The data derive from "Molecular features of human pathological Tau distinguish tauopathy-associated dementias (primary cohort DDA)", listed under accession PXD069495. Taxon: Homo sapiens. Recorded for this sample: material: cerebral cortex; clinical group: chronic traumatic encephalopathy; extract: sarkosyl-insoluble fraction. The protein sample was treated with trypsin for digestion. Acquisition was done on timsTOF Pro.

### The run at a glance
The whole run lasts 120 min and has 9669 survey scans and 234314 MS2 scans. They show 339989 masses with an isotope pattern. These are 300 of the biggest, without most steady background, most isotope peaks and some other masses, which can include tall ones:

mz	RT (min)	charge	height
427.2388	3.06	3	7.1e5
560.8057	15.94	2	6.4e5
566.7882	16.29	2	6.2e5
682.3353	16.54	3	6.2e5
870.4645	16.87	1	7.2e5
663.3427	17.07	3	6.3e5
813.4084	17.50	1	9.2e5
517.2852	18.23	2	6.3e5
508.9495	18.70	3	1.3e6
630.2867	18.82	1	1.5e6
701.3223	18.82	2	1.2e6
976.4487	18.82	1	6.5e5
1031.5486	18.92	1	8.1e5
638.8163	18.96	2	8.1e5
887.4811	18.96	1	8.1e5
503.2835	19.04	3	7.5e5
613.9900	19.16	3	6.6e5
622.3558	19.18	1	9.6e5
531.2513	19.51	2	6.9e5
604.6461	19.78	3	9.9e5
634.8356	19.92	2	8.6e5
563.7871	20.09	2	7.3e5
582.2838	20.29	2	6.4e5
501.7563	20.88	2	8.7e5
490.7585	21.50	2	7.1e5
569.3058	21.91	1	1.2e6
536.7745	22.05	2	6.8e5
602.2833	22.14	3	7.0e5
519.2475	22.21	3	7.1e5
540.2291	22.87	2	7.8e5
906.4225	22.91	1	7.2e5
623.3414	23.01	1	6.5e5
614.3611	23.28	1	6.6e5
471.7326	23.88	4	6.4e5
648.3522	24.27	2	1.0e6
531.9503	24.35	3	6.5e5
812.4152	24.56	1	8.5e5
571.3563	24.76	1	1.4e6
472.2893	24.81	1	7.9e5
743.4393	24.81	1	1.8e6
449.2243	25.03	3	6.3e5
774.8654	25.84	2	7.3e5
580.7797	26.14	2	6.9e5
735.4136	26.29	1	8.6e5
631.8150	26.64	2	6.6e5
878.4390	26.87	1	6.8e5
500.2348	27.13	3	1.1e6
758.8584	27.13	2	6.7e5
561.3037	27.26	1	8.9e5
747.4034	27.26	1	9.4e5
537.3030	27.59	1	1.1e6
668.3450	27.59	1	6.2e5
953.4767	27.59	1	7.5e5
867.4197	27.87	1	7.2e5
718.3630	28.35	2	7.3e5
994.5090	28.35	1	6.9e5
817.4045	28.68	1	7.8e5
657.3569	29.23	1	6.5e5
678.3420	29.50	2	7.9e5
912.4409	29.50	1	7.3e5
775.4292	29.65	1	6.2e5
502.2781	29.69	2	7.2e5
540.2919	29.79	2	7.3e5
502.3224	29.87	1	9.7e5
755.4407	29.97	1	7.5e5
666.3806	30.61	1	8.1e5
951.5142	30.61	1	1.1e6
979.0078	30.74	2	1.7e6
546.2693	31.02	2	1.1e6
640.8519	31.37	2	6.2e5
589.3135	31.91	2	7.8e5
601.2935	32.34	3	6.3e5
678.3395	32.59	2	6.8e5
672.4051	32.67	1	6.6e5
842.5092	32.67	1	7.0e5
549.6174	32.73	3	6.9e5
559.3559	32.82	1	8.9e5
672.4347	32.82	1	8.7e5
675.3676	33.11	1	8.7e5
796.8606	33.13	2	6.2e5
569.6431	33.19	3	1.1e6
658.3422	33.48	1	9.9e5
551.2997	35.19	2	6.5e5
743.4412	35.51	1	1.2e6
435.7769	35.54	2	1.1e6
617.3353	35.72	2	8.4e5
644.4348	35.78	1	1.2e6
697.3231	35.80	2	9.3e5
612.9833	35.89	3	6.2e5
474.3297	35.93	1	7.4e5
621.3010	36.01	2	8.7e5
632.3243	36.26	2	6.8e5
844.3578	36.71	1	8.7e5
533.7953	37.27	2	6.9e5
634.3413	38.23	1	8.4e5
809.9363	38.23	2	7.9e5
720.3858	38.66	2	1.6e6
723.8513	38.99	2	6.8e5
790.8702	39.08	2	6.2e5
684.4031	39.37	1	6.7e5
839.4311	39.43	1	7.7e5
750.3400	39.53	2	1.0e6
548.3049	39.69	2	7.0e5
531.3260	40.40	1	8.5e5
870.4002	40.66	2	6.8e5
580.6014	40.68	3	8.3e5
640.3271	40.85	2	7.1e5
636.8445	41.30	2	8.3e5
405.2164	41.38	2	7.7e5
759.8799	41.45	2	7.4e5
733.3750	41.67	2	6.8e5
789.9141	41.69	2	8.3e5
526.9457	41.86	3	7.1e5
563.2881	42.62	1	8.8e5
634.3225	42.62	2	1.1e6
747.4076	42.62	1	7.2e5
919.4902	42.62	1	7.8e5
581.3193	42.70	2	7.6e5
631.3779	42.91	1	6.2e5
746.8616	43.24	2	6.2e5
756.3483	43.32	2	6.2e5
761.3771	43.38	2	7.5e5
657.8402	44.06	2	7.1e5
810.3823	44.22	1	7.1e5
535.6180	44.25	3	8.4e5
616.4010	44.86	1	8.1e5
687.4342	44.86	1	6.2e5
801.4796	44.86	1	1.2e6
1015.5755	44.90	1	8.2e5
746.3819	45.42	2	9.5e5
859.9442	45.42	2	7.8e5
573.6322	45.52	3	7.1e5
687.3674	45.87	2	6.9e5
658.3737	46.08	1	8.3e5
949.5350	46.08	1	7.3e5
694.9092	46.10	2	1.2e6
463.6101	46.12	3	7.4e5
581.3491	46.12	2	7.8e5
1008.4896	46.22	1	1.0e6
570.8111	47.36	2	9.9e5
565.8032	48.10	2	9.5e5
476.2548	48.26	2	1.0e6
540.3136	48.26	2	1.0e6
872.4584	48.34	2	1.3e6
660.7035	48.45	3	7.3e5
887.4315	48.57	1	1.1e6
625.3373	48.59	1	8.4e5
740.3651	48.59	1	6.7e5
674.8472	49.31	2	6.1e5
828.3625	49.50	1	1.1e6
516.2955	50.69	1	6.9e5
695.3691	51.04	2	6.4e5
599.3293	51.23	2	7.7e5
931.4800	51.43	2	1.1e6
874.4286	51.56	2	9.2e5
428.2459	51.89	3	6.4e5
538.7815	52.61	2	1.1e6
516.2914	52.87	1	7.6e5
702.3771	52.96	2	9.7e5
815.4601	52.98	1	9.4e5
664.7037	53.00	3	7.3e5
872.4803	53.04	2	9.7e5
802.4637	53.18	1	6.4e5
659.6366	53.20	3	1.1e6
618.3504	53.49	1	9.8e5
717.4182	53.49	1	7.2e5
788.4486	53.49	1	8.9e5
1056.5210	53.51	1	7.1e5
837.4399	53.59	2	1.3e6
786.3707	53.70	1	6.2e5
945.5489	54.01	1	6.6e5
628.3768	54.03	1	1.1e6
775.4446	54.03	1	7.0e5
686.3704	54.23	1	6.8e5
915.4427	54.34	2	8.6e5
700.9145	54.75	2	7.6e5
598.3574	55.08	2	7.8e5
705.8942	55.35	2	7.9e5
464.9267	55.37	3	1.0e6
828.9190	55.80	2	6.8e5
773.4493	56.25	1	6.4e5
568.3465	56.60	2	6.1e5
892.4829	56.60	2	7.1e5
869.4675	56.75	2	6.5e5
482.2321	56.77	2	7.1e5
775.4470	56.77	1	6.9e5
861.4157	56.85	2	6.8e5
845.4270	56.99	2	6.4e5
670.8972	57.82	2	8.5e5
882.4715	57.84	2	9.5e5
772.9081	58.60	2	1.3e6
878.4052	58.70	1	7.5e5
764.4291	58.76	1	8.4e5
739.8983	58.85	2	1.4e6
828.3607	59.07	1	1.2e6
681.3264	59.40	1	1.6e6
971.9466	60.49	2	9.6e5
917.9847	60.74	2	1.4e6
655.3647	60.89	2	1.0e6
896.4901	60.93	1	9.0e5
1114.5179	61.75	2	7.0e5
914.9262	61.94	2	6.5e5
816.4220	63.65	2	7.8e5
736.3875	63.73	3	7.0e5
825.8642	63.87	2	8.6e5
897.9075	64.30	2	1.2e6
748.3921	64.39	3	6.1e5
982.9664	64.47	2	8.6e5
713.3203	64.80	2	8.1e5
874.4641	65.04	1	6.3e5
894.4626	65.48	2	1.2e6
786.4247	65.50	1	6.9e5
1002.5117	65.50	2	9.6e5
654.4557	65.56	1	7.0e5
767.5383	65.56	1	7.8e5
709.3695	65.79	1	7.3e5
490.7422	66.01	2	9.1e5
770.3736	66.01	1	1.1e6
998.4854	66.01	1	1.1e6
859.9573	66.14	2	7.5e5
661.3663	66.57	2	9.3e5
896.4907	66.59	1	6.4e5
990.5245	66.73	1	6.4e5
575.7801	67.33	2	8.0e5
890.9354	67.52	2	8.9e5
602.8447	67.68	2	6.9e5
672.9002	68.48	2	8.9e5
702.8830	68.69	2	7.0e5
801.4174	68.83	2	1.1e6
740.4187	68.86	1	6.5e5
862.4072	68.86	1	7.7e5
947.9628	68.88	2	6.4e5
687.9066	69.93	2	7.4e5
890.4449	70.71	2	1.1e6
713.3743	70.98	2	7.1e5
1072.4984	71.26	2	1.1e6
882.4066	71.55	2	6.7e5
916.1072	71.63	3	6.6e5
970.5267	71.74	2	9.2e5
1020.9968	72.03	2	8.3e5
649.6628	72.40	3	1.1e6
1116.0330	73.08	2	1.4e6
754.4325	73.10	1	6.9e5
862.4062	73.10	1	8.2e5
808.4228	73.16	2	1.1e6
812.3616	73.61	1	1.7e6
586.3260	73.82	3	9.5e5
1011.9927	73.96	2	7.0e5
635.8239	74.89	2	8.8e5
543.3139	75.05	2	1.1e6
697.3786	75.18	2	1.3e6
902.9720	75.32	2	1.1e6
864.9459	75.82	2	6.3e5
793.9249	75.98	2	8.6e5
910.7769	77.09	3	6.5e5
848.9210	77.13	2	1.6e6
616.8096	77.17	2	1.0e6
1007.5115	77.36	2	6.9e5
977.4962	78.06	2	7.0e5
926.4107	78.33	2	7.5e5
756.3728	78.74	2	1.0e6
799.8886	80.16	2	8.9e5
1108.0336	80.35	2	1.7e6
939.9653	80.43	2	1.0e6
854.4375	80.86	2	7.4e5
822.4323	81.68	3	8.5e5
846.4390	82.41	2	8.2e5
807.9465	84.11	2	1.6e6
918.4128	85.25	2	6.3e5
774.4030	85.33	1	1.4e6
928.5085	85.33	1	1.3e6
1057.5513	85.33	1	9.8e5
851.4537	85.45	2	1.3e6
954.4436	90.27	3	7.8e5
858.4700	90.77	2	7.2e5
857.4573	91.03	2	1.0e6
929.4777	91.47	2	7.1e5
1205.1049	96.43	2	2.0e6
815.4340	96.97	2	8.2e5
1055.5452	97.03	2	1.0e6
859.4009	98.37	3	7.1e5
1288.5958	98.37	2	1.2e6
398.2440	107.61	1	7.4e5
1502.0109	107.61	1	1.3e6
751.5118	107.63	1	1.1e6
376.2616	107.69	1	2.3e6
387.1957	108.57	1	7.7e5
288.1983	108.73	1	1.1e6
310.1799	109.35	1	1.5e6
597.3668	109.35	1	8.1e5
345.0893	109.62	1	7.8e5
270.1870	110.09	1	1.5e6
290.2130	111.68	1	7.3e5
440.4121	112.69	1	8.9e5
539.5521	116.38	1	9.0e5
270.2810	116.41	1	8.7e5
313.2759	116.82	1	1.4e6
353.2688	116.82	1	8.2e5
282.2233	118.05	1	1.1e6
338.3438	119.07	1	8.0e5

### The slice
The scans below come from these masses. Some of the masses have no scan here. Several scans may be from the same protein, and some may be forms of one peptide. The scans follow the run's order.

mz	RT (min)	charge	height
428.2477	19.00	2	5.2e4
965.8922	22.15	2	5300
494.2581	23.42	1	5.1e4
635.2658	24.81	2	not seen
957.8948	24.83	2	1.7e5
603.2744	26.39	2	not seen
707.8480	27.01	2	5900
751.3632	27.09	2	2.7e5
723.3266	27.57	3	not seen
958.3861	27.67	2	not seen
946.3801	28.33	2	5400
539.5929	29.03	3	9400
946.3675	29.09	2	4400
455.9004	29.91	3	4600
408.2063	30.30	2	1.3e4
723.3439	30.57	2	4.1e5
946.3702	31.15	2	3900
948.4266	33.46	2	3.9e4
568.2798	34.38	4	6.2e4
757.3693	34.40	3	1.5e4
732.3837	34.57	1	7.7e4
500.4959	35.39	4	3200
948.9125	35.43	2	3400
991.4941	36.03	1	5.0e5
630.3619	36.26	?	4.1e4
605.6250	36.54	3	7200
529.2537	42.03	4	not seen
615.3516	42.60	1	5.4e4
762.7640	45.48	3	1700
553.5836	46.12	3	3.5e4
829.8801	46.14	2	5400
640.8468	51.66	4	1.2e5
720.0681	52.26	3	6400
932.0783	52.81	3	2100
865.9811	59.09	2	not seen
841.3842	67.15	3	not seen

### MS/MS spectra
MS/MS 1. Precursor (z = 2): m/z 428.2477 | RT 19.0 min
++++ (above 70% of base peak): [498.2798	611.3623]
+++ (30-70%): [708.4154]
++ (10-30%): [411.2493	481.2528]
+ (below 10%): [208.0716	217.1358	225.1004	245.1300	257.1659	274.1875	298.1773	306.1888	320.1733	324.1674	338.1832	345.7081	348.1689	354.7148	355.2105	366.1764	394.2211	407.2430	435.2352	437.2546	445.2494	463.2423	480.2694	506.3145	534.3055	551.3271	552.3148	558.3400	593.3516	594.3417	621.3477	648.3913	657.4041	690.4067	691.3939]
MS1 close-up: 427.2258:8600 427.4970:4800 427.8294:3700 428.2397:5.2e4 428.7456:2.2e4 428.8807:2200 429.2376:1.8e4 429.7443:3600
Labelled peaks: 274.1875 (y2), 411.2493 (y3), 498.2798 (y4), 611.3623 (y5), 306.1888 (y5^2), 708.4154 (y6), 354.7148 (y6^2), 245.1300 (b2), 445.2494 (b4), 257.1659 (y2-NH3), 394.2211 (y3-NH3), 480.2694 (y4-H2O), 481.2528 (y4-NH3), 593.3516 (y5-H2O), 594.3417 (y5-NH3), 690.4067 (y6-H2O), 691.3939 (y6-NH3), 345.7081 (y6-H2O^2), 217.1358 (a2), 225.1004 (int SH), 298.1773 (int PIS), 320.1733 (int ISH-H2O), 324.1674 (int SHV), 338.1832 (int ISH), 435.2352 (int PISH), 437.2546 (int ISHV), 534.3055 (int PISHV)
Peptide: FPISHVR
Certainty: firm, 99%

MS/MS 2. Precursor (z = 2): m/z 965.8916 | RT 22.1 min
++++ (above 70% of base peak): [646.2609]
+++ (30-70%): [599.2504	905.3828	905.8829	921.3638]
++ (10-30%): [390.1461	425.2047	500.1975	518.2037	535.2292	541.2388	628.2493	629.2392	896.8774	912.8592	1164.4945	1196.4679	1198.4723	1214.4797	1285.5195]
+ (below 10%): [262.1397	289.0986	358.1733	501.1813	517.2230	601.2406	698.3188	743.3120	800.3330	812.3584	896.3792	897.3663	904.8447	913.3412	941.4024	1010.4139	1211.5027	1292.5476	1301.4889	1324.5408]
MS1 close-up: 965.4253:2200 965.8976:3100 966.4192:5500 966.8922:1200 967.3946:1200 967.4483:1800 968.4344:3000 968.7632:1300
Labelled peaks: 262.1397 (y2), 425.2047 (y3), 599.2504 (y4), 698.3188 (y5), 812.3584 (y6), 941.4024 (y7), 1285.5195 (y10), 289.0986 (b2), 390.1461 (b3), 518.2037 (b4), 646.2609 (b5), 500.1975 (b4-H2O), 501.1813 (b4-NH3), 628.2493 (b5-H2O), 629.2392 (b5-NH3), 358.1733 (int TQQ)
Peptide: C[Propionamide]NTQQP[Oxidation]GC[Propionamide]ENVC[Propionamide]YDK
Certainty: fair, 70%

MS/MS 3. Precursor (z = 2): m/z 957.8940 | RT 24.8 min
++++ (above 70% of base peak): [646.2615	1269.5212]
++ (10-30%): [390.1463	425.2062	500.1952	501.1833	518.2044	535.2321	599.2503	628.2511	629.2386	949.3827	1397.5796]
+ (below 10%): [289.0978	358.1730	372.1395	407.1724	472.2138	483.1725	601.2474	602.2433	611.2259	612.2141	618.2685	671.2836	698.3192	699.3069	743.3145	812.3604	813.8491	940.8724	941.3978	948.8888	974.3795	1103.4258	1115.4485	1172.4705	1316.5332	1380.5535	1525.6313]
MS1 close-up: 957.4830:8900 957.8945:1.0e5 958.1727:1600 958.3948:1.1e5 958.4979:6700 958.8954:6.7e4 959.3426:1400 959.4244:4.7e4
Labelled peaks: 425.2062 (y3), 599.2503 (y4), 698.3192 (y5), 812.3604 (y6), 941.3978 (y7), 1115.4485 (y8), 1172.4705 (y9), 1269.5212 (y10), 1397.5796 (y11), 1525.6313 (y12), 813.8491 (y13^2), 289.0978 (b2), 390.1463 (b3), 518.2044 (b4), 646.2615 (b5), 743.3145 (b6), 974.3795 (b8), 1103.4258 (b9), 1316.5332 (b11), 1380.5535 (y11-NH3), 372.1395 (b3-H2O), 500.1952 (b4-H2O), 501.1833 (b4-NH3), 628.2511 (b5-H2O), 629.2386 (b5-NH3), 618.2685 (a5), 948.8888 (precursor-H2O^2), 949.3827 (precursor-NH3^2), 358.1730 (int TQQ), 472.2138 (int NTQQ), 671.2836 (int PGC[Propionamide]ENV)
Peptide: C[Propionamide]NTQQPGC[Propionamide]ENVC[Propionamide]YDK
Certainty: firm, 99%

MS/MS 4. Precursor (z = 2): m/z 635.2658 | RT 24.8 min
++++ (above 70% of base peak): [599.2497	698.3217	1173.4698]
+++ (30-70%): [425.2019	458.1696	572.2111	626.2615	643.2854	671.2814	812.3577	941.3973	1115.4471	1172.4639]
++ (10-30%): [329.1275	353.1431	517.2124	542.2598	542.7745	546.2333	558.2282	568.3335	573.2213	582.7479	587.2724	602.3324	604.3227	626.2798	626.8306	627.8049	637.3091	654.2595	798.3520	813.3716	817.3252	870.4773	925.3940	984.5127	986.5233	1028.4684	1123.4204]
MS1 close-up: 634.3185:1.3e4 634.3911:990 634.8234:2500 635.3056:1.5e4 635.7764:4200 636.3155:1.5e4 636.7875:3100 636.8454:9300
Against scan 3, this peptide measures about 645.26 Da lighter. Recurring here: scan 3's y3, y4, y5, y6, y7, y8 and y9. Shifted by that mass: that scan's b8 to 329.1275 (b3 here), b9 to 458.1696 (b4 here), b11 to 671.2814 (b6 here).
Labelled peaks: 425.2019 (y3), 599.2497 (y4), 698.3217 (y5), 812.3577 (y6), 941.3973 (y7), 1115.4471 (y8), 558.2282 (y8^2), 1172.4639 (y9), 329.1275 (b3), 458.1696 (b4), 572.2111 (b5), 671.2814 (b6), 1123.4204 (b9), 654.2595 (b6-NH3), 643.2854 (a6), 626.2615 (precursor-H2O^2), 1173.4698 (y9 13C)
Peptide: PGC[Propionamide]ENVC[Propionamide]YDK
Certainty: firm, 99%

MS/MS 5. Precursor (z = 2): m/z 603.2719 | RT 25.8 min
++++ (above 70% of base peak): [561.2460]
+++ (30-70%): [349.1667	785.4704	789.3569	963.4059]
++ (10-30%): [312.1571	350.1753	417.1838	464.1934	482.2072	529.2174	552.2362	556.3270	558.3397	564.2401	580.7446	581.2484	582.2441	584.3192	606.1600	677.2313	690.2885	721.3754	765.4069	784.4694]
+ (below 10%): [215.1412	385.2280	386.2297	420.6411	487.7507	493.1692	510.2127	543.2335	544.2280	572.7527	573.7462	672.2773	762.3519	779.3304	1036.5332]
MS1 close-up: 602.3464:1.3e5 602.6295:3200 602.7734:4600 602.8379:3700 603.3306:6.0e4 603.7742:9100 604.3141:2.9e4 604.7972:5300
Labelled peaks: 349.1667 (y2), 464.1934 (y3), 561.2460 (y4), 690.2885 (y5), 789.3569 (y6), 963.4059 (y7), 482.2072 (y7^2), 417.1838 (b3), 543.2335 (y4-H2O), 672.2773 (y5-H2O), 215.1412 (a2)
Peptide: LEC[Propionamide]VEPN[Deamidated]C[Propionamide]R
Certainty: firm, 99%

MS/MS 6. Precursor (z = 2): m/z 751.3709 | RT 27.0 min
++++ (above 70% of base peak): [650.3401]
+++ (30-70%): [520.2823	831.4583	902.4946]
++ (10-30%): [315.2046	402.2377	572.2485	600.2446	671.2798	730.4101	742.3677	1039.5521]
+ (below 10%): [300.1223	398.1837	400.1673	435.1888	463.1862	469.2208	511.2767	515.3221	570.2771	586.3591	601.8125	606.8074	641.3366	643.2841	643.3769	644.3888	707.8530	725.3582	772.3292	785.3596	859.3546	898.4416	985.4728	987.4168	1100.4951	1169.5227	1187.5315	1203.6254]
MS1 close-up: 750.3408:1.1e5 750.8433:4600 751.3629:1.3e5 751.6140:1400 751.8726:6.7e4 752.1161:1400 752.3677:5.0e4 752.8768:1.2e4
Labelled peaks: 315.2046 (y3), 402.2377 (y4), 515.3221 (y5), 586.3591 (y6), 643.3769 (y7), 730.4101 (y8), 831.4583 (y9), 902.4946 (y10), 1039.5521 (y11), 520.2823 (y11^2), 601.8125 (y12^2), 650.3401 (y13^2), 707.8530 (y14^2), 300.1223 (b3), 463.1862 (b4), 600.2446 (b5), 671.2798 (b6), 772.3292 (b7), 859.3546 (b8), 987.4168 (b10), 1100.4951 (b11), 1187.5315 (b12), 511.2767 (y11-H2O^2), 641.3366 (y13-H2O^2), 1169.5227 (b12-H2O), 435.1888 (a4), 572.2485 (a5), 643.2841 (a6), 742.3677 (precursor-H2O^2), 398.1837 (int PYH), 469.2208 (int PYHA)
Peptide: SDPYHATSGALSPAK
Certainty: firm, 99%

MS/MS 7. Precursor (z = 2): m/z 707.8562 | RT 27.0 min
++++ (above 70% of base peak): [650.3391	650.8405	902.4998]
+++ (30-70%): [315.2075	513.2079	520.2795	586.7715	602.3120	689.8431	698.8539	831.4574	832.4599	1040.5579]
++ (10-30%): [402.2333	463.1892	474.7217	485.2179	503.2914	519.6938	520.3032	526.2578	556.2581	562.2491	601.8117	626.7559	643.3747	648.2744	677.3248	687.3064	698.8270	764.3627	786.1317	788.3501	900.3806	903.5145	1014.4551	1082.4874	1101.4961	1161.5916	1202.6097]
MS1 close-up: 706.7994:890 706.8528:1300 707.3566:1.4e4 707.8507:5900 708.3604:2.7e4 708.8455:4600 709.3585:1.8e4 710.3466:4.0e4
Relative to scan 6, the neutral mass is about 87.03 Da lighter. The peaks in common include scan 6's y3, y4, y7, y9, y10, y11^2, y12^2 and y13^2. Shifted by that mass: scan 6's b5 to 513.2079 (b4 here), b10 to 900.3806 (b9 here).
Labelled peaks: 315.2075 (y3), 402.2333 (y4), 643.3747 (y7), 831.4574 (y9), 902.4998 (y10), 520.2795 (y11^2), 1202.6097 (y12), 601.8117 (y12^2), 650.3391 (y13^2), 513.2079 (b4), 900.3806 (b9), 1082.4874 (b11-H2O), 698.8539 (precursor-H2O^2), 650.8405 (y13^2 13C)
Peptide: DPYHATSGALSPAK
Certainty: firm, 99%

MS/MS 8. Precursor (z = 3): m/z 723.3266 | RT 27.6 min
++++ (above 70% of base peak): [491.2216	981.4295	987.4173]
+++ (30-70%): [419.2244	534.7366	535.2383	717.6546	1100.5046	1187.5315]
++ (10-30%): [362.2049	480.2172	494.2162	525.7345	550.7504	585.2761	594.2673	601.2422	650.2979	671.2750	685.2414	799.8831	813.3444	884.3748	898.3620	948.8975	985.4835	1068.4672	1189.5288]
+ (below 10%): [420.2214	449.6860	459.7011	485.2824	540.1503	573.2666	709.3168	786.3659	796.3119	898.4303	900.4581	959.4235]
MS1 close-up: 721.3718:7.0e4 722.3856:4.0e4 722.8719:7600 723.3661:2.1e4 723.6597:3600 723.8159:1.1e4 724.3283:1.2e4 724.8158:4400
Compared with scan 6, this peptide measures about 666.23 Da heavier. Shared peaks include that scan's b6, b10, b11 and b12. Moved by the same mass: that scan's y3 to 981.4295 (y9 here), y4 to 1068.4672 (y10 here).
Labelled peaks: 362.2049 (y3), 419.2244 (y4), 685.2414 (y6), 813.3444 (y7), 884.3748 (y8), 981.4295 (y9), 491.2216 (y9^2), 1068.4672 (y10), 534.7366 (y10^2), 671.2750 (b6), 987.4173 (b10), 494.2162 (b10^2), 1100.5046 (b11), 550.7504 (b11^2), 1187.5315 (b12), 594.2673 (b12^2), 799.8831 (b16^2), 796.3119 (y7-NH3), 525.7345 (y10-H2O^2), 898.3620 (b9-H2O), 449.6860 (b9-H2O^2), 585.2761 (b12-H2O^2), 959.4235 (a10), 717.6546 (precursor-NH3^3), 535.2383 (y10^2 13C)
Peptide: SDPYHATSGALSPAKDC[Trioxidation]GSQK
Certainty: good, 85%

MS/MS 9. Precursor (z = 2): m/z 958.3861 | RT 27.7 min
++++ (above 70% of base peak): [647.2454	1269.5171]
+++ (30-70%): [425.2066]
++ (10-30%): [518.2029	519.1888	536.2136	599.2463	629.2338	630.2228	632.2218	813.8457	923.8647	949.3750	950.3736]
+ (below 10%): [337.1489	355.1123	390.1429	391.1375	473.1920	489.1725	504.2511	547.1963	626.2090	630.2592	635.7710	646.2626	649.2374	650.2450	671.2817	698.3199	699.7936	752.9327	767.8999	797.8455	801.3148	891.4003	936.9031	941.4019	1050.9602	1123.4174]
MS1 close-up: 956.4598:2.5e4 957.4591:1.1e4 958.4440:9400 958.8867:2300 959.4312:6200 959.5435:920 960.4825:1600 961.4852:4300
Labelled peaks: 425.2066 (y3), 599.2463 (y4), 698.3199 (y5), 941.4019 (y7), 1269.5171 (y10), 699.7936 (y11^2), 390.1429 (b3), 518.2029 (b4), 647.2454 (b5), 801.3148 (b7), 629.2338 (b5-H2O), 630.2228 (b5-NH3), 949.3750 (precursor-H2O^2), 671.2817 (int PGC[Propionamide]ENV)
Peptide: C[Propionamide]NTQQ[Deamidated]PGC[Propionamide]ENVC[Propionamide]YDK
Certainty: tentative, 45%
Other possibilities: C[Propionamide]N[Deamidated]TQQPGC[Propionamide]ENVC[Propionamide]YDK, speculative, 35%; C[Propionamide]NTQ[Deamidated]QPGC[Propionamide]ENVC[Propionamide]YDK, speculative, 15%

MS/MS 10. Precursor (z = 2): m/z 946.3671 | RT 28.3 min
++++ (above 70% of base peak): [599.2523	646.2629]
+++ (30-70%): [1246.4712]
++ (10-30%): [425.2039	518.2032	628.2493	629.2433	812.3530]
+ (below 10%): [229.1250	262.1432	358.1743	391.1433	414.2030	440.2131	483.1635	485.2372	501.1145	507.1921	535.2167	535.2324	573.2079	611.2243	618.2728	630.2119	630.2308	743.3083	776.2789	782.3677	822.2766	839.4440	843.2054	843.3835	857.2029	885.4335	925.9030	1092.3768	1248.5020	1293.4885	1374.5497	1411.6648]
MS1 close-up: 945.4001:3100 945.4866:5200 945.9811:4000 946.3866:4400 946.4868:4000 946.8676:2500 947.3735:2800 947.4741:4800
Compared with scan 3, this peptide measures about 23.05 Da lighter. The peaks in common include that scan's b4, b5, b6, y3, y4 and y6. Moved by the same mass: that scan's b11 to 1293.4885, y10 to 1246.4712, y11 to 1374.5497.
Labelled peaks: 262.1432 (y2), 425.2039 (y3), 599.2523 (y4), 812.3530 (y6), 1246.4712 (y10), 1374.5497 (y11), 518.2032 (b4), 646.2629 (b5), 743.3083 (b6), 1293.4885 (b11), 628.2493 (b5-H2O), 629.2433 (b5-NH3), 358.1743 (int TQQ)
Peptide: C[Propionamide]NTQQPGC[Trioxidation]ENVC[Propionamide]YDK
Certainty: good, 85%

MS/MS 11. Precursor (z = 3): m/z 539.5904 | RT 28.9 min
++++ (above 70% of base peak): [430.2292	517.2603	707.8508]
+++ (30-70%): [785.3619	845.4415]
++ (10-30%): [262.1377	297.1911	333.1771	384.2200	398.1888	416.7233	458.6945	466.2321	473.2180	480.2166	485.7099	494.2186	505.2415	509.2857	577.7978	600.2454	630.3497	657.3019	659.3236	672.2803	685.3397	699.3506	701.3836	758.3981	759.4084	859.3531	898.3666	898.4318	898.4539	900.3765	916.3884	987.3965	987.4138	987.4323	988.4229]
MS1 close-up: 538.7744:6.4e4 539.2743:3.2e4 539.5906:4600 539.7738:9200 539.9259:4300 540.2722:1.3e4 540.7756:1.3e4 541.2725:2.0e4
Compared with scan 6, this peptide measures about 115.02 Da heavier. The peaks in common include that scan's b5, b8 and b10. Shifted by that mass: that scan's y3 to 430.2292 (y4 here), y4 to 517.2603 (y5 here), y5 to 630.3497 (y6 here), y6 to 701.3836 (y7 here), y7 to 758.3981 (y8 here).
Labelled peaks: 262.1377 (y2), 333.1771 (y3), 430.2292 (y4), 517.2603 (y5), 630.3497 (y6), 701.3836 (y7), 758.3981 (y8), 845.4415 (y9), 577.7978 (y12^2), 659.3236 (y13^2), 707.8508 (y14^2), 600.2454 (b5), 859.3531 (b8), 916.3884 (b9), 458.6945 (b9^2), 987.4138 (b10), 494.2186 (b10^2), 699.3506 (y14-NH3^2), 898.3666 (b9-H2O), 297.1911 (int PAK), 473.2180 (int YHAT), 657.3019 (int PYHATS)
Peptide: SDPYHATSGALSPAKD
Certainty: firm, 99%

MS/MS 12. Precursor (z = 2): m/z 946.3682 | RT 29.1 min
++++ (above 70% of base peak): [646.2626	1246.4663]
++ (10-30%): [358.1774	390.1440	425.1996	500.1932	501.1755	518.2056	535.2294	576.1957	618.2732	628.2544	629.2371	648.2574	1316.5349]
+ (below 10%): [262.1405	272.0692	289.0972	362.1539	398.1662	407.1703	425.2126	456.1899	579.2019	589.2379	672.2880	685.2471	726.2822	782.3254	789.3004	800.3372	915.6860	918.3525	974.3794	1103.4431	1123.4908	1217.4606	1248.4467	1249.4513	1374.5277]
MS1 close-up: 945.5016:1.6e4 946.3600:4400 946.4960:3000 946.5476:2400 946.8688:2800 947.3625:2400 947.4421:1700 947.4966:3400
The same precursor as scan 10. A modification may sit on another residue here, which would move the fragments between the two sites. Recurring here: scan 10's b4, b5, y2, y3, y10 and y11.
Labelled peaks: 262.1405 (y2), 425.1996 (y3), 576.1957 (y4), 789.3004 (y6), 918.3525 (y7), 1246.4663 (y10), 1374.5277 (y11), 289.0972 (b2), 390.1440 (b3), 518.2056 (b4), 646.2626 (b5), 800.3372 (b7), 974.3794 (b8), 1103.4431 (b9), 1217.4606 (b10), 1316.5349 (b11), 272.0692 (b2-NH3), 500.1932 (b4-H2O), 501.1755 (b4-NH3), 628.2544 (b5-H2O), 629.2371 (b5-NH3), 726.2822 (b6-NH3), 782.3254 (b7-H2O), 362.1539 (a3)
Peptide: C[Propionamide]NTQQPGC[Propionamide]ENVC[Trioxidation]YDK
Certainty: good, 90%

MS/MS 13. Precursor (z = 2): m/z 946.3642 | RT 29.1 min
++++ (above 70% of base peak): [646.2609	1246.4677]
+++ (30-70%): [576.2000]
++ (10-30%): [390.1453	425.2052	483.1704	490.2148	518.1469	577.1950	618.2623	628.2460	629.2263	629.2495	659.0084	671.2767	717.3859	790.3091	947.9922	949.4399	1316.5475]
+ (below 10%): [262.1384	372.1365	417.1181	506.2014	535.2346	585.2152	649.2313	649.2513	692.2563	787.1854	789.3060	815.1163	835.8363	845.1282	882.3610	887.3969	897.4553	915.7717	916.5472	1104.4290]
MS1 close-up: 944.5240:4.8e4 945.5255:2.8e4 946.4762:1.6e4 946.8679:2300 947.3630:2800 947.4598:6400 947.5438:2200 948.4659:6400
Labelled peaks: 262.1384 (y2), 425.2052 (y3), 576.2000 (y4), 789.3060 (y6), 1246.4677 (y10), 390.1453 (b3), 646.2609 (b5), 1316.5475 (b11), 372.1365 (b3-H2O), 628.2460 (b5-H2O), 629.2263 (b5-NH3)
Peptide: C[Propionamide]NTQQPGC[Propionamide]ENVC[Trioxidation]YDK
Certainty: tentative, 40%

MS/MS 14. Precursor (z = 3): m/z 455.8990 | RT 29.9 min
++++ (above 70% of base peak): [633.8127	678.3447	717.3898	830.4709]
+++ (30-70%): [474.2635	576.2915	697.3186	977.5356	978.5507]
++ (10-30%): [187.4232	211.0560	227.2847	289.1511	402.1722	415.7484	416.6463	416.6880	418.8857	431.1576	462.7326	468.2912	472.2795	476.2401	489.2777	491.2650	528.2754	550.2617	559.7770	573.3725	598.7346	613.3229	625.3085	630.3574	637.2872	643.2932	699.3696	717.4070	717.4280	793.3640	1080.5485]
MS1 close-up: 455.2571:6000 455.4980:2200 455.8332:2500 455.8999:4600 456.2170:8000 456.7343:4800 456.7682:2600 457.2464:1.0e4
Labelled peaks: 474.2635 (y4), 630.3574 (y5), 717.3898 (y6), 830.4709 (y7), 415.7484 (y7^2), 977.5356 (y8), 489.2777 (y8^2), 576.2915 (y9^2), 633.8127 (y10^2), 613.3229 (y5-NH3), 699.3696 (y6-H2O), 625.3085 (y10-NH3^2)
Peptide: VDC[Propionamide]FLSRPTEK
Certainty: firm, 99%

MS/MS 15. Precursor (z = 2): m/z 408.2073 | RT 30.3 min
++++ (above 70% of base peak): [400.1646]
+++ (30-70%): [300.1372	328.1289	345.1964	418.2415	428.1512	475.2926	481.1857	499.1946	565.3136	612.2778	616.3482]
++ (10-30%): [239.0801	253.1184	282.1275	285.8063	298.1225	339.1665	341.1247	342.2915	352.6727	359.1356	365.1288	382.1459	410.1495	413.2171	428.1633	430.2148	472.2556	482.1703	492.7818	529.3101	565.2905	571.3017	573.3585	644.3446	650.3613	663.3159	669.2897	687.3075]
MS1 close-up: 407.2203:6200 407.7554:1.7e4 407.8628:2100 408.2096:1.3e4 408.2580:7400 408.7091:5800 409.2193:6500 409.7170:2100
Labelled peaks: 475.2926 (y5), 341.1247 (b3), 428.1512 (b4), 499.1946 (b5), 612.2778 (b6), 669.2897 (b7), 644.3446 (y6-NH3), 410.1495 (b4-H2O), 481.1857 (b5-H2O), 400.1646 (a4)
Peptide: GD[Dehydrated]WSALGK
Certainty: fair, 70%

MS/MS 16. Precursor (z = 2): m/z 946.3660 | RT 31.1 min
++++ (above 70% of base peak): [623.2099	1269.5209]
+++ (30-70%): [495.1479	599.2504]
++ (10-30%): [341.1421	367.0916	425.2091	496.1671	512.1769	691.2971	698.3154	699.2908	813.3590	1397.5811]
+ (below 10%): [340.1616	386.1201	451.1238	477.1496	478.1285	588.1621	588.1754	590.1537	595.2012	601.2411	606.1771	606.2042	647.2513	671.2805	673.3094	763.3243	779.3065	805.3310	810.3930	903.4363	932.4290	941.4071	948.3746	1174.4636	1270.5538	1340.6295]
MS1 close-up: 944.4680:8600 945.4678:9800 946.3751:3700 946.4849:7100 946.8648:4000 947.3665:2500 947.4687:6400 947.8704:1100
Against scan 3, the neutral mass is about 23.06 Da lighter. Recurring here: that scan's y3, y4, y5, y7, y10 and y11. Shifted by that mass: scan 3's b3 to 367.0916, b4 to 495.1479, b5 to 623.2099.
Labelled peaks: 425.2091 (y3), 599.2504 (y4), 698.3154 (y5), 941.4071 (y7), 1269.5209 (y10), 1397.5811 (y11), 699.2908 (y11^2), 763.3243 (y12^2), 367.0916 (b3), 495.1479 (b4), 623.2099 (b5), 805.3310 (y13-NH3^2), 478.1285 (b4-NH3), 606.1771 (b5-NH3), 671.2805 (int PGC[Propionamide]ENV)
Peptide: C[Trioxidation]NTQQPGC[Propionamide]ENVC[Propionamide]YDK
Certainty: good, 85%

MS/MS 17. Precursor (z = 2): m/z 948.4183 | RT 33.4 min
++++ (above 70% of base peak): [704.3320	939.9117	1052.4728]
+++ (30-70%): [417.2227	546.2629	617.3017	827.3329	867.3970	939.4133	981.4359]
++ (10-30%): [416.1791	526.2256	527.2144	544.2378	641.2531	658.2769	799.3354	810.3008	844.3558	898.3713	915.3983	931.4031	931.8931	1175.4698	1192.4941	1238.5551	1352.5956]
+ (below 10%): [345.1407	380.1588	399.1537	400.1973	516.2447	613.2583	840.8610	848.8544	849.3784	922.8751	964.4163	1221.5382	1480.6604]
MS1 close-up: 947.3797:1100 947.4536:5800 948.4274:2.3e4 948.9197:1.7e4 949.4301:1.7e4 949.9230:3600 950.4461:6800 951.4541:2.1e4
Labelled peaks: 417.2227 (y3), 546.2629 (y4), 617.3017 (y5), 704.3320 (y6), 867.3970 (y7), 981.4359 (y8), 1052.4728 (y9), 1238.5551 (y10), 1352.5956 (y11), 1480.6604 (y12), 848.8544 (y14^2), 416.1791 (b4), 544.2378 (b5), 658.2769 (b6), 844.3558 (b7), 915.3983 (b8), 1192.4941 (b10), 400.1973 (y3-NH3), 849.3784 (y7-H2O), 964.4163 (y8-NH3), 1221.5382 (y10-NH3), 399.1537 (b4-NH3), 526.2256 (b5-H2O), 527.2144 (b5-NH3), 641.2531 (b6-NH3), 827.3329 (b7-NH3), 898.3713 (b8-NH3), 1175.4698 (b10-NH3), 516.2447 (a5), 939.4133 (precursor-H2O^2), 939.9117 (precursor-NH3^2), 345.1407 (int SEQ)
Peptide: QASEQNWANYSAEQNR
Certainty: firm, 99%

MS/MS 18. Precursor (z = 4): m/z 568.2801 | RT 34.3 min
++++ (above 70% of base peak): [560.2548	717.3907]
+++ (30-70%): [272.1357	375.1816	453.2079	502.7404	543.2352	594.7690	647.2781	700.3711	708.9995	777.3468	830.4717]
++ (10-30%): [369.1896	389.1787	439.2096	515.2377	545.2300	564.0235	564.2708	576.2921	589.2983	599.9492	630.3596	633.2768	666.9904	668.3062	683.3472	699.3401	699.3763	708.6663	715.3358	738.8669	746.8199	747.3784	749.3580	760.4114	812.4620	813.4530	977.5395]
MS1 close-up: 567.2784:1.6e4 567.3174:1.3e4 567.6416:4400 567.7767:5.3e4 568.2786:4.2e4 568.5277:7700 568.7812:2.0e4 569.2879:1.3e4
Compared with scan 14, the neutral mass is about 904.42 Da heavier. The peaks in common include that scan's y5, y6, y7, y8 and y9^2.
Labelled peaks: 630.3596 (y5), 717.3907 (y6), 830.4717 (y7), 977.5395 (y8), 576.2921 (y9^2), 683.3472 (y11^2), 747.3784 (y12^2), 666.9904 (y16^3), 272.1357 (b2), 369.1896 (b3), 543.2352 (b4), 777.3468 (b6), 389.1787 (b6^2), 453.2079 (b7^2), 502.7404 (b8^2), 560.2548 (b9^2), 647.2781 (b10^2), 708.6663 (b17^3), 699.3763 (y6-H2O), 700.3711 (y6-NH3), 812.4620 (y7-H2O), 813.4530 (y7-NH3), 738.8669 (y12-NH3^2), 515.2377 (a4), 749.3580 (a6), 564.0235 (precursor-NH3^4), 564.2708 (precursor-NH3^4 13C), 708.9995 (b17^3 13C)
Peptide: RDPC[Propionamide]PHQVDC[Propionamide]FLSRPTEK
Certainty: firm, 99%

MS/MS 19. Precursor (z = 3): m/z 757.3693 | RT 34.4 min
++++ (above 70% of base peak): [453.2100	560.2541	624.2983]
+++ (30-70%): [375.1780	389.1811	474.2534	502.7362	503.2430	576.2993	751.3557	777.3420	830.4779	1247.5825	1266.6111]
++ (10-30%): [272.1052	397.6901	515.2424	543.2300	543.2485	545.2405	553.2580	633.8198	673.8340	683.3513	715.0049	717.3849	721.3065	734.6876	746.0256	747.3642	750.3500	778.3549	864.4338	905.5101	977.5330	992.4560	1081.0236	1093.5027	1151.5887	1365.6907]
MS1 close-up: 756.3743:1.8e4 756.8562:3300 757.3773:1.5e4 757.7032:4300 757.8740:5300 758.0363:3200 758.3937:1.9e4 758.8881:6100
The same neutral mass as scan 18, at another charge and at about the same time. The peaks in common include scan 18's b8^2, b9^2, y6, y7, y8, y9^2, y11^2 and y12^2.
Labelled peaks: 474.2534 (y4), 717.3849 (y6), 830.4779 (y7), 977.5330 (y8), 1151.5887 (y9), 576.2993 (y9^2), 1266.6111 (y10), 633.8198 (y10^2), 1365.6907 (y11), 683.3513 (y11^2), 747.3642 (y12^2), 864.4338 (y14^2), 543.2300 (b4), 777.3420 (b6), 389.1811 (b6^2), 453.2100 (b7^2), 502.7362 (b8^2), 560.2541 (b9^2), 515.2424 (a4), 751.3557 (precursor-H2O^3), 272.1052 (int PC[Propionamide])
Peptide: RDPC[Propionamide]PHQVDC[Propionamide]FLSRPTEK
Certainty: firm, 99%

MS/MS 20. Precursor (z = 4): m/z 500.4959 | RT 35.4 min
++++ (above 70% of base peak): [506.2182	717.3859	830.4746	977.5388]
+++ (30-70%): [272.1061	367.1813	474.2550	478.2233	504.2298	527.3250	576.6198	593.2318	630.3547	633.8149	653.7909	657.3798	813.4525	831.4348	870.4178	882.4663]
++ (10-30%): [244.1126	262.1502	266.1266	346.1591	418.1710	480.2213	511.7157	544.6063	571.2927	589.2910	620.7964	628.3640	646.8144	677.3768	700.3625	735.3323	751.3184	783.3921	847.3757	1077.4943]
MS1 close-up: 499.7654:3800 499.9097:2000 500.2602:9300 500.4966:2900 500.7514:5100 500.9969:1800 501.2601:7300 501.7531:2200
Compared with scan 19, the neutral mass is about 271.13 Da lighter. Recurring here: scan 19's y4, y6, y7, y8 and y10^2. Moved by the same mass: that scan's b4 to 272.1061 (b2 here), b6 to 506.2182 (b4 here).
Labelled peaks: 474.2550 (y4), 630.3547 (y5), 717.3859 (y6), 830.4746 (y7), 977.5388 (y8), 633.8149 (y10^2), 576.6198 (y14^3), 272.1061 (b2), 506.2182 (b4), 367.1813 (b6^2), 511.7157 (b8^2), 700.3625 (y6-NH3), 813.4525 (y7-NH3), 244.1126 (a2), 478.2233 (a4), 266.1266 (int HQ), 480.2213 (int HQVD), 751.3184 (int PHQVDC[Propionamide])
Peptide: PC[Propionamide]PHQVDC[Propionamide]FLSRPTEK
Certainty: firm, 99%

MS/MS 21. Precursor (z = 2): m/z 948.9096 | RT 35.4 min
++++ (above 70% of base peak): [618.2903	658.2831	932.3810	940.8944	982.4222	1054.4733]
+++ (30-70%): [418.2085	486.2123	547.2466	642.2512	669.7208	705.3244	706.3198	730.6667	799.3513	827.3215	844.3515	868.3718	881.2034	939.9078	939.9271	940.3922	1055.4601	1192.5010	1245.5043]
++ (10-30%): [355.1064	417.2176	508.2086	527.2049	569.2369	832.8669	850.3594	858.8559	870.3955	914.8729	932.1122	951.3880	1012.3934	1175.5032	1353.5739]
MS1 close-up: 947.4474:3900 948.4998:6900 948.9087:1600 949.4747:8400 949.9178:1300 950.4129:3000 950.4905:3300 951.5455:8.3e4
Against scan 17, the neutral mass is about 0.98 Da heavier. Recurring here: scan 17's b6, b7 and b10. Shifted by that mass: that scan's y3 to 418.2085, y4 to 547.2466, y5 to 618.2903, y6 to 705.3244, y7 to 868.3718.
Labelled peaks: 418.2085 (y3), 547.2466 (y4), 618.2903 (y5), 705.3244 (y6), 868.3718 (y7), 982.4222 (y8), 1353.5739 (y11), 658.2831 (b6), 844.3515 (b7), 1192.5010 (b10), 850.3594 (y7-H2O), 527.2049 (b5-NH3), 827.3215 (b7-NH3), 1012.3934 (b9-NH3), 939.9078 (precursor-H2O^2), 940.3922 (precursor-NH3^2), 486.2123 (int NWAN), 940.8944 (precursor-NH3^2 13C)
Peptide: QASEQNWANYSAEQN[Deamidated]R
Certainty: fair, 70%
Other possibilities: QASEQNWANYSAEQ[Deamidated]NR, speculative, 25%

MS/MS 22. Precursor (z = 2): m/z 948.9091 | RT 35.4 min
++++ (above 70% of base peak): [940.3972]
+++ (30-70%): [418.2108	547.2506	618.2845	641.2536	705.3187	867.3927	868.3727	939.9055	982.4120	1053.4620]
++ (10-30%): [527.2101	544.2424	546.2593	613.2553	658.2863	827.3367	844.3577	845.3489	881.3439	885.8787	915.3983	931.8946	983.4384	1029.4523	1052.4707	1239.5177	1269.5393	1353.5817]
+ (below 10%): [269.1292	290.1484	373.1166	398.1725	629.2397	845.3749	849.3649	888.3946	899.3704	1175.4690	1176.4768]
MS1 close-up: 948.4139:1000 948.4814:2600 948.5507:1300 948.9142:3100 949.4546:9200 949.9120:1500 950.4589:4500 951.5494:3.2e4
Compared with scan 17, this peptide measures about 0.98 Da heavier. The peaks in common include scan 17's b5, b6, b7 and b8. Shifted by that mass: scan 17's y3 to 418.2108, y4 to 547.2506, y5 to 618.2845, y6 to 705.3187, y7 to 868.3727.
Labelled peaks: 290.1484 (y2), 418.2108 (y3), 547.2506 (y4), 618.2845 (y5), 705.3187 (y6), 868.3727 (y7), 982.4120 (y8), 1053.4620 (y9), 1239.5177 (y10), 1353.5817 (y11), 849.3649 (y14^2), 544.2424 (b5), 658.2863 (b6), 844.3577 (b7), 915.3983 (b8), 1029.4523 (b9), 269.1292 (b3-H2O), 398.1725 (b4-H2O), 527.2101 (b5-NH3), 641.2536 (b6-NH3), 827.3367 (b7-NH3), 1175.4690 (b10-NH3), 939.9055 (precursor-H2O^2), 940.3972 (precursor-NH3^2), 1176.4768 (b10-NH3 13C)
Peptide: QASEQNWANYSAEQN[Deamidated]R
Certainty: good, 90%
Other possibilities: QASEQNWANYSAEQ[Deamidated]NR, speculative, 5%

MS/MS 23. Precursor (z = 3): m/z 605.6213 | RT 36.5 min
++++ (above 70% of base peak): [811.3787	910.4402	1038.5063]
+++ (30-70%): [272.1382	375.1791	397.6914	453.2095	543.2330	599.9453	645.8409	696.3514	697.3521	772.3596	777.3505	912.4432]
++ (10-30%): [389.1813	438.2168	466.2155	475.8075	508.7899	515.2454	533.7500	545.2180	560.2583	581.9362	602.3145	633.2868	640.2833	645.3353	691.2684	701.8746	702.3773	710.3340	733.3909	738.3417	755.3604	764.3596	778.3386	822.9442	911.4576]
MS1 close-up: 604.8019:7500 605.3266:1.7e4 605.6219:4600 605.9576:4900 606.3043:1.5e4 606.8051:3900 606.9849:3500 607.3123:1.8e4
Against scan 19, the neutral mass is about 455.24 Da lighter. Recurring here: that scan's b4, b6, b6^2, b7^2 and b9^2. Shifted by that mass: that scan's y9 to 696.3514 (y5 here), y10 to 811.3787 (y6 here), y11 to 910.4402 (y7 here).
Labelled peaks: 696.3514 (y5), 811.3787 (y6), 910.4402 (y7), 1038.5063 (y8), 772.3596 (y12^2), 515.2454 (y12^3), 272.1382 (b2), 543.2330 (b4), 640.2833 (b5), 777.3505 (b6), 389.1813 (b6^2), 453.2095 (b7^2), 560.2583 (b9^2), 599.9453 (precursor-NH3^3)
Peptide: RDPC[Propionamide]PHQVDC[Propionamide]FLSR
Certainty: firm, 99%

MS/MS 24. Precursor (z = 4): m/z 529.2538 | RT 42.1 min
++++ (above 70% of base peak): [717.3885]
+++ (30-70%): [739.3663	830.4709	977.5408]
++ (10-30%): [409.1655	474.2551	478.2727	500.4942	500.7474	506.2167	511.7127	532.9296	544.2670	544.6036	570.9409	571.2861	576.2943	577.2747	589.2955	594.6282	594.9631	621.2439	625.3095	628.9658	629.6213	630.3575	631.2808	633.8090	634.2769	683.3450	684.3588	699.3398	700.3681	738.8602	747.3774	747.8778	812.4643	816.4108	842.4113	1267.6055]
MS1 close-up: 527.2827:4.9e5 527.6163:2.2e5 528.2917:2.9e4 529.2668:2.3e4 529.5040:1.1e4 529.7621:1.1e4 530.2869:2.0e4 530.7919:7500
Against scan 20, this peptide measures about 115.03 Da heavier. Recurring here: scan 20's y4, y5, y6, y7, y8 and y10^2. Shifted by that mass: scan 20's b4 to 621.2439 (b5 here).
Labelled peaks: 474.2551 (y4), 630.3575 (y5), 717.3885 (y6), 830.4709 (y7), 977.5408 (y8), 576.2943 (y9^2), 633.8090 (y10^2), 683.3450 (y11^2), 747.3774 (y12^2), 544.2670 (y13^3), 500.4942 (y16^4), 621.2439 (b5), 700.3681 (y6-NH3), 812.4643 (y7-H2O), 738.8602 (y12-NH3^2), 409.1655 (int C[Propionamide]PH), 506.2167 (int PC[Propionamide]PH), 577.2747 (int PHQVD), 634.2769 (int PC[Propionamide]PHQ), 500.7474 (y16^4 13C), 544.6036 (y13^3 13C), 747.8778 (y12^2 13C)
Peptide: DPC[Propionamide]PHQVDC[Propionamide]FLSRPTEK
Certainty: firm, 99%

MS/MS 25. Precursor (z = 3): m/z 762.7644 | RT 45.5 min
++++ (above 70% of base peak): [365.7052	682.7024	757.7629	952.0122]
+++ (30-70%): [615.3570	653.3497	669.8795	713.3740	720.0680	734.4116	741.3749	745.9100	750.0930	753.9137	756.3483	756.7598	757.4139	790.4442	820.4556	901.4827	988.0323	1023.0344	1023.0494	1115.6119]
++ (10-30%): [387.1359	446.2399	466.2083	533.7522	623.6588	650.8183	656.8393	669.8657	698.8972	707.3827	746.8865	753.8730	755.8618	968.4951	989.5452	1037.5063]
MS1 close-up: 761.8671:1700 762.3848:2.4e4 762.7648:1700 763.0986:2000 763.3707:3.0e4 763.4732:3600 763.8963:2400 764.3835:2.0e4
Labelled peaks: 446.2399 (y4), 365.7052 (y6^2), 669.8795 (y12^2), 790.4442 (y14^2), 952.0122 (y17^2), 1023.0494 (y19^2), 720.0680 (y20^3), 707.3827 (b7), 820.4556 (b8), 615.3570 (b12^2), 713.3740 (y6-NH3), 756.7598 (precursor-H2O^3)
Peptide: KLAAGHELQPLAIVDQRPSSR
Certainty: good, 90%

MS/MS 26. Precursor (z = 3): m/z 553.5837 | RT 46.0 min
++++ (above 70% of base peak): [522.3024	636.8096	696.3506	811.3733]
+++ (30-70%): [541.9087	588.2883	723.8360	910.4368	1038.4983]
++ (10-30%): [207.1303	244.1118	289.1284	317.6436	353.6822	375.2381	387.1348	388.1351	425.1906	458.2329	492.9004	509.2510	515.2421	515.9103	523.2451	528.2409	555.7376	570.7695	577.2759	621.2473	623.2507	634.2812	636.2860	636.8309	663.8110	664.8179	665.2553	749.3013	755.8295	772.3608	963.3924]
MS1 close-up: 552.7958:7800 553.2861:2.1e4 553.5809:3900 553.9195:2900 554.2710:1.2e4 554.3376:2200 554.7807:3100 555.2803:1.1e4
Against scan 23, this peptide measures about 156.11 Da lighter. The peaks in common include scan 23's y5, y6, y7, y8, y12^2 and y12^3. Moved by the same mass: scan 23's b6 to 621.2473 (b5 here).
Labelled peaks: 375.2381 (y3), 522.3024 (y4), 696.3506 (y5), 811.3733 (y6), 910.4368 (y7), 1038.4983 (y8), 588.2883 (y9^2), 636.8096 (y10^2), 723.8360 (y11^2), 772.3608 (y12^2), 515.2421 (y12^3), 387.1348 (b3), 621.2473 (b5), 749.3013 (b6), 963.3924 (b8), 577.2759 (int PHQVD)
Peptide: DPC[Propionamide]PHQVDC[Propionamide]FLSR
Certainty: firm, 99%

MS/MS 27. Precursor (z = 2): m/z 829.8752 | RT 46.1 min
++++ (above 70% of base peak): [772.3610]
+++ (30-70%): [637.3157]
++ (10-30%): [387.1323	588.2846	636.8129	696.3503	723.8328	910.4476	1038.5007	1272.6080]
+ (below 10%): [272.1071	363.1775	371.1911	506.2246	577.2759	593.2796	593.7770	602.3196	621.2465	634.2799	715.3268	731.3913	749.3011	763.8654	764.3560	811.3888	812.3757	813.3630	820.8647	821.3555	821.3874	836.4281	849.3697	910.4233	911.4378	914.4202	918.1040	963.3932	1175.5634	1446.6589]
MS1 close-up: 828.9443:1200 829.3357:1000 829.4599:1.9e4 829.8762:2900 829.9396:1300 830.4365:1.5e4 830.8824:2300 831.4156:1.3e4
The same neutral mass as scan 26, at another charge and at about the same time. Shared peaks include scan 26's y5, y6, y7, y8, y9^2, y10^2, y11^2 and y12^2.
Labelled peaks: 696.3503 (y5), 811.3888 (y6), 910.4476 (y7), 1038.5007 (y8), 1175.5634 (y9), 588.2846 (y9^2), 1272.6080 (y10), 636.8129 (y10^2), 1446.6589 (y11), 723.8328 (y11^2), 772.3610 (y12^2), 387.1323 (b3), 621.2465 (b5), 749.3011 (b6), 963.3932 (b8), 715.3268 (y11-NH3^2), 820.8647 (precursor-H2O^2), 821.3555 (precursor-NH3^2), 272.1071 (int PC[Propionamide]), 363.1775 (int PHQ), 577.2759 (int PHQVD), 634.2799 (int PC[Propionamide]PHQ)
Peptide: DPC[Propionamide]PHQVDC[Propionamide]FLSR
Certainty: firm, 99%

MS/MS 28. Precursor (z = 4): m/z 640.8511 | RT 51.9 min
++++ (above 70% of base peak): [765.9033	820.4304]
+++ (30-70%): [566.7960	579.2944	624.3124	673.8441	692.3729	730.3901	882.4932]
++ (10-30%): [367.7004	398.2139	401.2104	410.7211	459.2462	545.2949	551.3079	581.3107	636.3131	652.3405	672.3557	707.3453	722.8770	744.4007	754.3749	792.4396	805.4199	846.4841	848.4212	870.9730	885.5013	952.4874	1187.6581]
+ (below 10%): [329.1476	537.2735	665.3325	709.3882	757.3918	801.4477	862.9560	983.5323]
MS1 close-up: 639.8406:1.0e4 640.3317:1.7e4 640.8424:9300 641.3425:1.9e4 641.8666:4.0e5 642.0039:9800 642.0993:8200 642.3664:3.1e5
Labelled peaks: 848.4212 (y8), 566.7960 (y10^2), 624.3124 (y11^2), 673.8441 (y12^2), 730.3901 (y13^2), 765.9033 (y14^2), 870.9730 (y16^2), 579.2944 (b6), 692.3729 (b7), 820.4304 (b8), 410.7211 (b8^2), 459.2462 (b9^2), 551.3079 (b11^2), 665.3325 (y12-NH3^2), 757.3918 (y14-NH3^2), 983.5323 (b19-H2O^2), 792.4396 (a8)
Peptide: LAAGHELQPLAIVDQRPSSR[Deamidated]ASSR
Certainty: speculative, 20%
Other possibilities: LAAGHELQPLAIVDQ[Deamidated]RPSSRASSR, speculative, 10%

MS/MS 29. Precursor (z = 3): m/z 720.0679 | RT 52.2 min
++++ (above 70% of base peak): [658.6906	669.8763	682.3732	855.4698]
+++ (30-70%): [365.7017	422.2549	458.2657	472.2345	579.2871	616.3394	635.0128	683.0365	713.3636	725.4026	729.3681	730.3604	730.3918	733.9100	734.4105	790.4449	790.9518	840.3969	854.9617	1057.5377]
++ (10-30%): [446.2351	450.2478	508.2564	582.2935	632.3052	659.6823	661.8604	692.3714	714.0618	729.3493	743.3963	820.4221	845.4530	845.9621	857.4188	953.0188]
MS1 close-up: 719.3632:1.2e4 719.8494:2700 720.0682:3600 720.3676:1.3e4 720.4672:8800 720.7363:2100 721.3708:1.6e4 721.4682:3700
Compared with scan 25, this peptide measures about 128.09 Da lighter. The peaks in common include that scan's y4, y6^2, y12^2 and y14^2. Shifted by that mass: scan 25's b7 to 579.2871 (b6 here), b8 to 692.3714 (b7 here).
Labelled peaks: 446.2351 (y4), 730.3918 (y6), 365.7017 (y6^2), 669.8763 (y12^2), 733.9100 (y13^2), 790.4449 (y14^2), 854.9617 (y15^2), 635.0128 (y17^3), 658.6906 (y18^3), 450.2478 (b5), 579.2871 (b6), 692.3714 (b7), 820.4221 (b8), 713.3636 (y6-NH3), 725.4026 (y13-NH3^2), 845.9621 (y15-H2O^2), 714.0618 (precursor-H2O^3), 734.4105 (y13^2 13C), 790.9518 (y14^2 13C)
Peptide: LAAGHELQPLAIVDQRPSSR
Certainty: good, 90%

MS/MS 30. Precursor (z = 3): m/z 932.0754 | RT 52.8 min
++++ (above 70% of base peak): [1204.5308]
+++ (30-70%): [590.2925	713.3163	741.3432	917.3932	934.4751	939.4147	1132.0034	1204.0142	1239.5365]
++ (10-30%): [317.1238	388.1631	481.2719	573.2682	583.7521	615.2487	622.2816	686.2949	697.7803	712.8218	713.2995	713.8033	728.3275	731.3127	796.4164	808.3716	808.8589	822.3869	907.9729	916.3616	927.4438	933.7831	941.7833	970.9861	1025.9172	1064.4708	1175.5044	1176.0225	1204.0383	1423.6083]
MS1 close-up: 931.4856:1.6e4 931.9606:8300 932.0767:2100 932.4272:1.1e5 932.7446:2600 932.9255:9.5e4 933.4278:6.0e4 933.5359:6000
Labelled peaks: 590.2925 (y5), 917.3932 (y8), 1064.4708 (y9), 1423.6083 (y12), 1132.0034 (y20^2), 1175.5044 (y21^2), 1204.0142 (y22^2), 1239.5365 (y23^2), 317.1238 (b3), 388.1631 (b4), 622.2816 (b13^2), 686.2949 (b14^2), 808.3716 (b16^2), 939.4147 (b18^2), 573.2682 (y5-NH3), 615.2487 (b7-H2O), 728.3275 (b8-H2O)
Peptide: MGQAGSTISN[Deamidated]SHAQPFDFPDDNQNSK
Certainty: fair, 70%
Other possibilities: MGQAGSTISNSHAQ[Deamidated]PFDFPDDNQNSK, speculative, 10%

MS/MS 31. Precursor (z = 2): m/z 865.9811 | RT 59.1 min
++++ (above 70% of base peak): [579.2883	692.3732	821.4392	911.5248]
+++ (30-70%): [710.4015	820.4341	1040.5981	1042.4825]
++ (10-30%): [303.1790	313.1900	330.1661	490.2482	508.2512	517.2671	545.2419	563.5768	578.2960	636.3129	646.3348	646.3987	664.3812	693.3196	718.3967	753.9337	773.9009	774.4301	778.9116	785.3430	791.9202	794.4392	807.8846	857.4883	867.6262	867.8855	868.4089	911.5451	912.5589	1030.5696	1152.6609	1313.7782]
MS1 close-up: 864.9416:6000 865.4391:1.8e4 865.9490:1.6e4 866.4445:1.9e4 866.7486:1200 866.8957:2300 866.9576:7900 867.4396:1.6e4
Relative to scan 29, the neutral mass is about 427.23 Da lighter. Recurring here: scan 29's b6, b7 and b8.
Labelled peaks: 303.1790 (y2), 517.2671 (y4), 911.5248 (y8), 1152.6609 (y10), 313.1900 (b4), 579.2883 (b6), 692.3732 (b7), 820.4341 (b8), 1030.5696 (b10), 1313.7782 (b13), 778.9116 (b15^2), 664.3812 (a7), 508.2512 (int HELQ)
Peptide: LAAGHELQPLAIVDQR
Certainty: firm, 99%

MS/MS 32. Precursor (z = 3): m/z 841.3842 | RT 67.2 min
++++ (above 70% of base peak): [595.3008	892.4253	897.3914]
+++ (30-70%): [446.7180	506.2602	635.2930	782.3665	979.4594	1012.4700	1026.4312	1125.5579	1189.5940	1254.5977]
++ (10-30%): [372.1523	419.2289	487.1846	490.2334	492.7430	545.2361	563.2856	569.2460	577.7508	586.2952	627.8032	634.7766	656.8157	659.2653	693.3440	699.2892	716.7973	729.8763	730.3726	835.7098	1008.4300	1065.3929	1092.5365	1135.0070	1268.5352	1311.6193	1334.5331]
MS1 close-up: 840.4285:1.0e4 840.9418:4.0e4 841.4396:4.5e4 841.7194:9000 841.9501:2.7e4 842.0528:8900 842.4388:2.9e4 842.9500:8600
Labelled peaks: 892.4253 (y8), 446.7180 (y8^2), 979.4594 (y9), 490.2334 (y9^2), 1092.5365 (y10), 1189.5940 (y11), 595.3008 (y11^2), 729.8763 (y14^2), 545.2361 (b4), 586.2952 (y11-H2O^2), 699.2892 (b6-NH3), 835.7098 (precursor-NH3^3), 730.3726 (y14^2 13C)
Peptide: YAYFNGC[Propionamide]SSPTAPLSPM[Oxidation]SPPGYK
Certainty: speculative, 20%
Other possibilities: YAYFNGC[Propionamide]SSPTAPLSPMSPP[Oxidation]GYK, speculative, 20%

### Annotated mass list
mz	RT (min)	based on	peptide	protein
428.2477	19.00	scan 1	FPISHVR	GJA1 (or a close relative)
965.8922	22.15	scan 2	C[Propionamide]NTQQP[Oxidation]GC[Propionamide]ENVC[Propionamide]YDK (uncertain)	GJA1, if the peptide is right
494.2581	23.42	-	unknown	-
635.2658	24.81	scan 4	PGC[Propionamide]ENVC[Propionamide]YDK	GJA1
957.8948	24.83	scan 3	C[Propionamide]NTQQPGC[Propionamide]ENVC[Propionamide]YDK	GJA1
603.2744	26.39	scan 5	LEC[Propionamide]VEPN[Deamidated]C[Propionamide]R	RPL36A (or a close relative)
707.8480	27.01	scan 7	DPYHATSGALSPAK	GJA1
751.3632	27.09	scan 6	SDPYHATSGALSPAK	GJA1
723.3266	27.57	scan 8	SDPYHATSGALSPAKDC[Trioxidation]GSQK	GJA1
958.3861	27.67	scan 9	C[Propionamide]NTQQ[Deamidated]PGC[Propionamide]ENVC[Propionamide]YDK (site uncertain)	GJA1
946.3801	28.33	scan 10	C[Propionamide]NTQQPGC[Trioxidation]ENVC[Propionamide]YDK	GJA1
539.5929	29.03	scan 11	SDPYHATSGALSPAKD	GJA1
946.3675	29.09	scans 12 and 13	C[Propionamide]NTQQPGC[Propionamide]ENVC[Trioxidation]YDK	GJA1
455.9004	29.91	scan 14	VDC[Propionamide]FLSRPTEK	GJA1 (or a close relative)
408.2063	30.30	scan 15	GD[Dehydrated]WSALGK (uncertain)	GJA1, if the peptide is right
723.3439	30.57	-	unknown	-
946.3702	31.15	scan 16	C[Trioxidation]NTQQPGC[Propionamide]ENVC[Propionamide]YDK	GJA1
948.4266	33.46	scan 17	QASEQNWANYSAEQNR	GJA1
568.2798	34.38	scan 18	RDPC[Propionamide]PHQVDC[Propionamide]FLSRPTEK	GJA1
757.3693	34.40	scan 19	RDPC[Propionamide]PHQVDC[Propionamide]FLSRPTEK	GJA1
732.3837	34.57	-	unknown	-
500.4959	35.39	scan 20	PC[Propionamide]PHQVDC[Propionamide]FLSRPTEK	GJA1
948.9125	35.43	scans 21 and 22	QASEQNWANYSAEQN[Deamidated]R (site uncertain)	GJA1
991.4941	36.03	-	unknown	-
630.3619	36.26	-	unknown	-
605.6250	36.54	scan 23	RDPC[Propionamide]PHQVDC[Propionamide]FLSR	GJA1
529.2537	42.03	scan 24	DPC[Propionamide]PHQVDC[Propionamide]FLSRPTEK	GJA1
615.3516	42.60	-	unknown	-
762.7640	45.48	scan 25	KLAAGHELQPLAIVDQRPSSR	GJA1
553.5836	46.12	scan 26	DPC[Propionamide]PHQVDC[Propionamide]FLSR	GJA1
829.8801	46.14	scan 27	DPC[Propionamide]PHQVDC[Propionamide]FLSR	GJA1
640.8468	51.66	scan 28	LAAGHELQPLAIVDQRPSSR[Deamidated]ASSR (only a guess)	GJA1, if the peptide is right
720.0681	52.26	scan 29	LAAGHELQPLAIVDQRPSSR	GJA1
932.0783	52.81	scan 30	MGQAGSTISN[Deamidated]SHAQPFDFPDDNQNSK (uncertain)	GJA1, if the peptide is right
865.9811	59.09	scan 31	LAAGHELQPLAIVDQR	GJA1
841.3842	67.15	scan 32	YAYFNGC[Propionamide]SSPTAPLSPM[Oxidation]SPPGYK (only a guess)	GJA1, if the peptide is right

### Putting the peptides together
- Scans 1, 3, 4, 6, 7, 8, 9, 10, 11, 12, 14, 16, 17, 18, 19, 20, 21, 22, 23, 24, 25, 26, 27, 29 and 31: 17 peptides of Gap junction alpha-1 protein (GJA1, P17302). These scans cover residues 54-68, 70-76, 189-206, 244-264, 304-319 and 346-366 of its 382 residues. 2 of the peptides could also come from a close relative. Scans 2, 13, 15, 28, 30 and 32 may belong here too.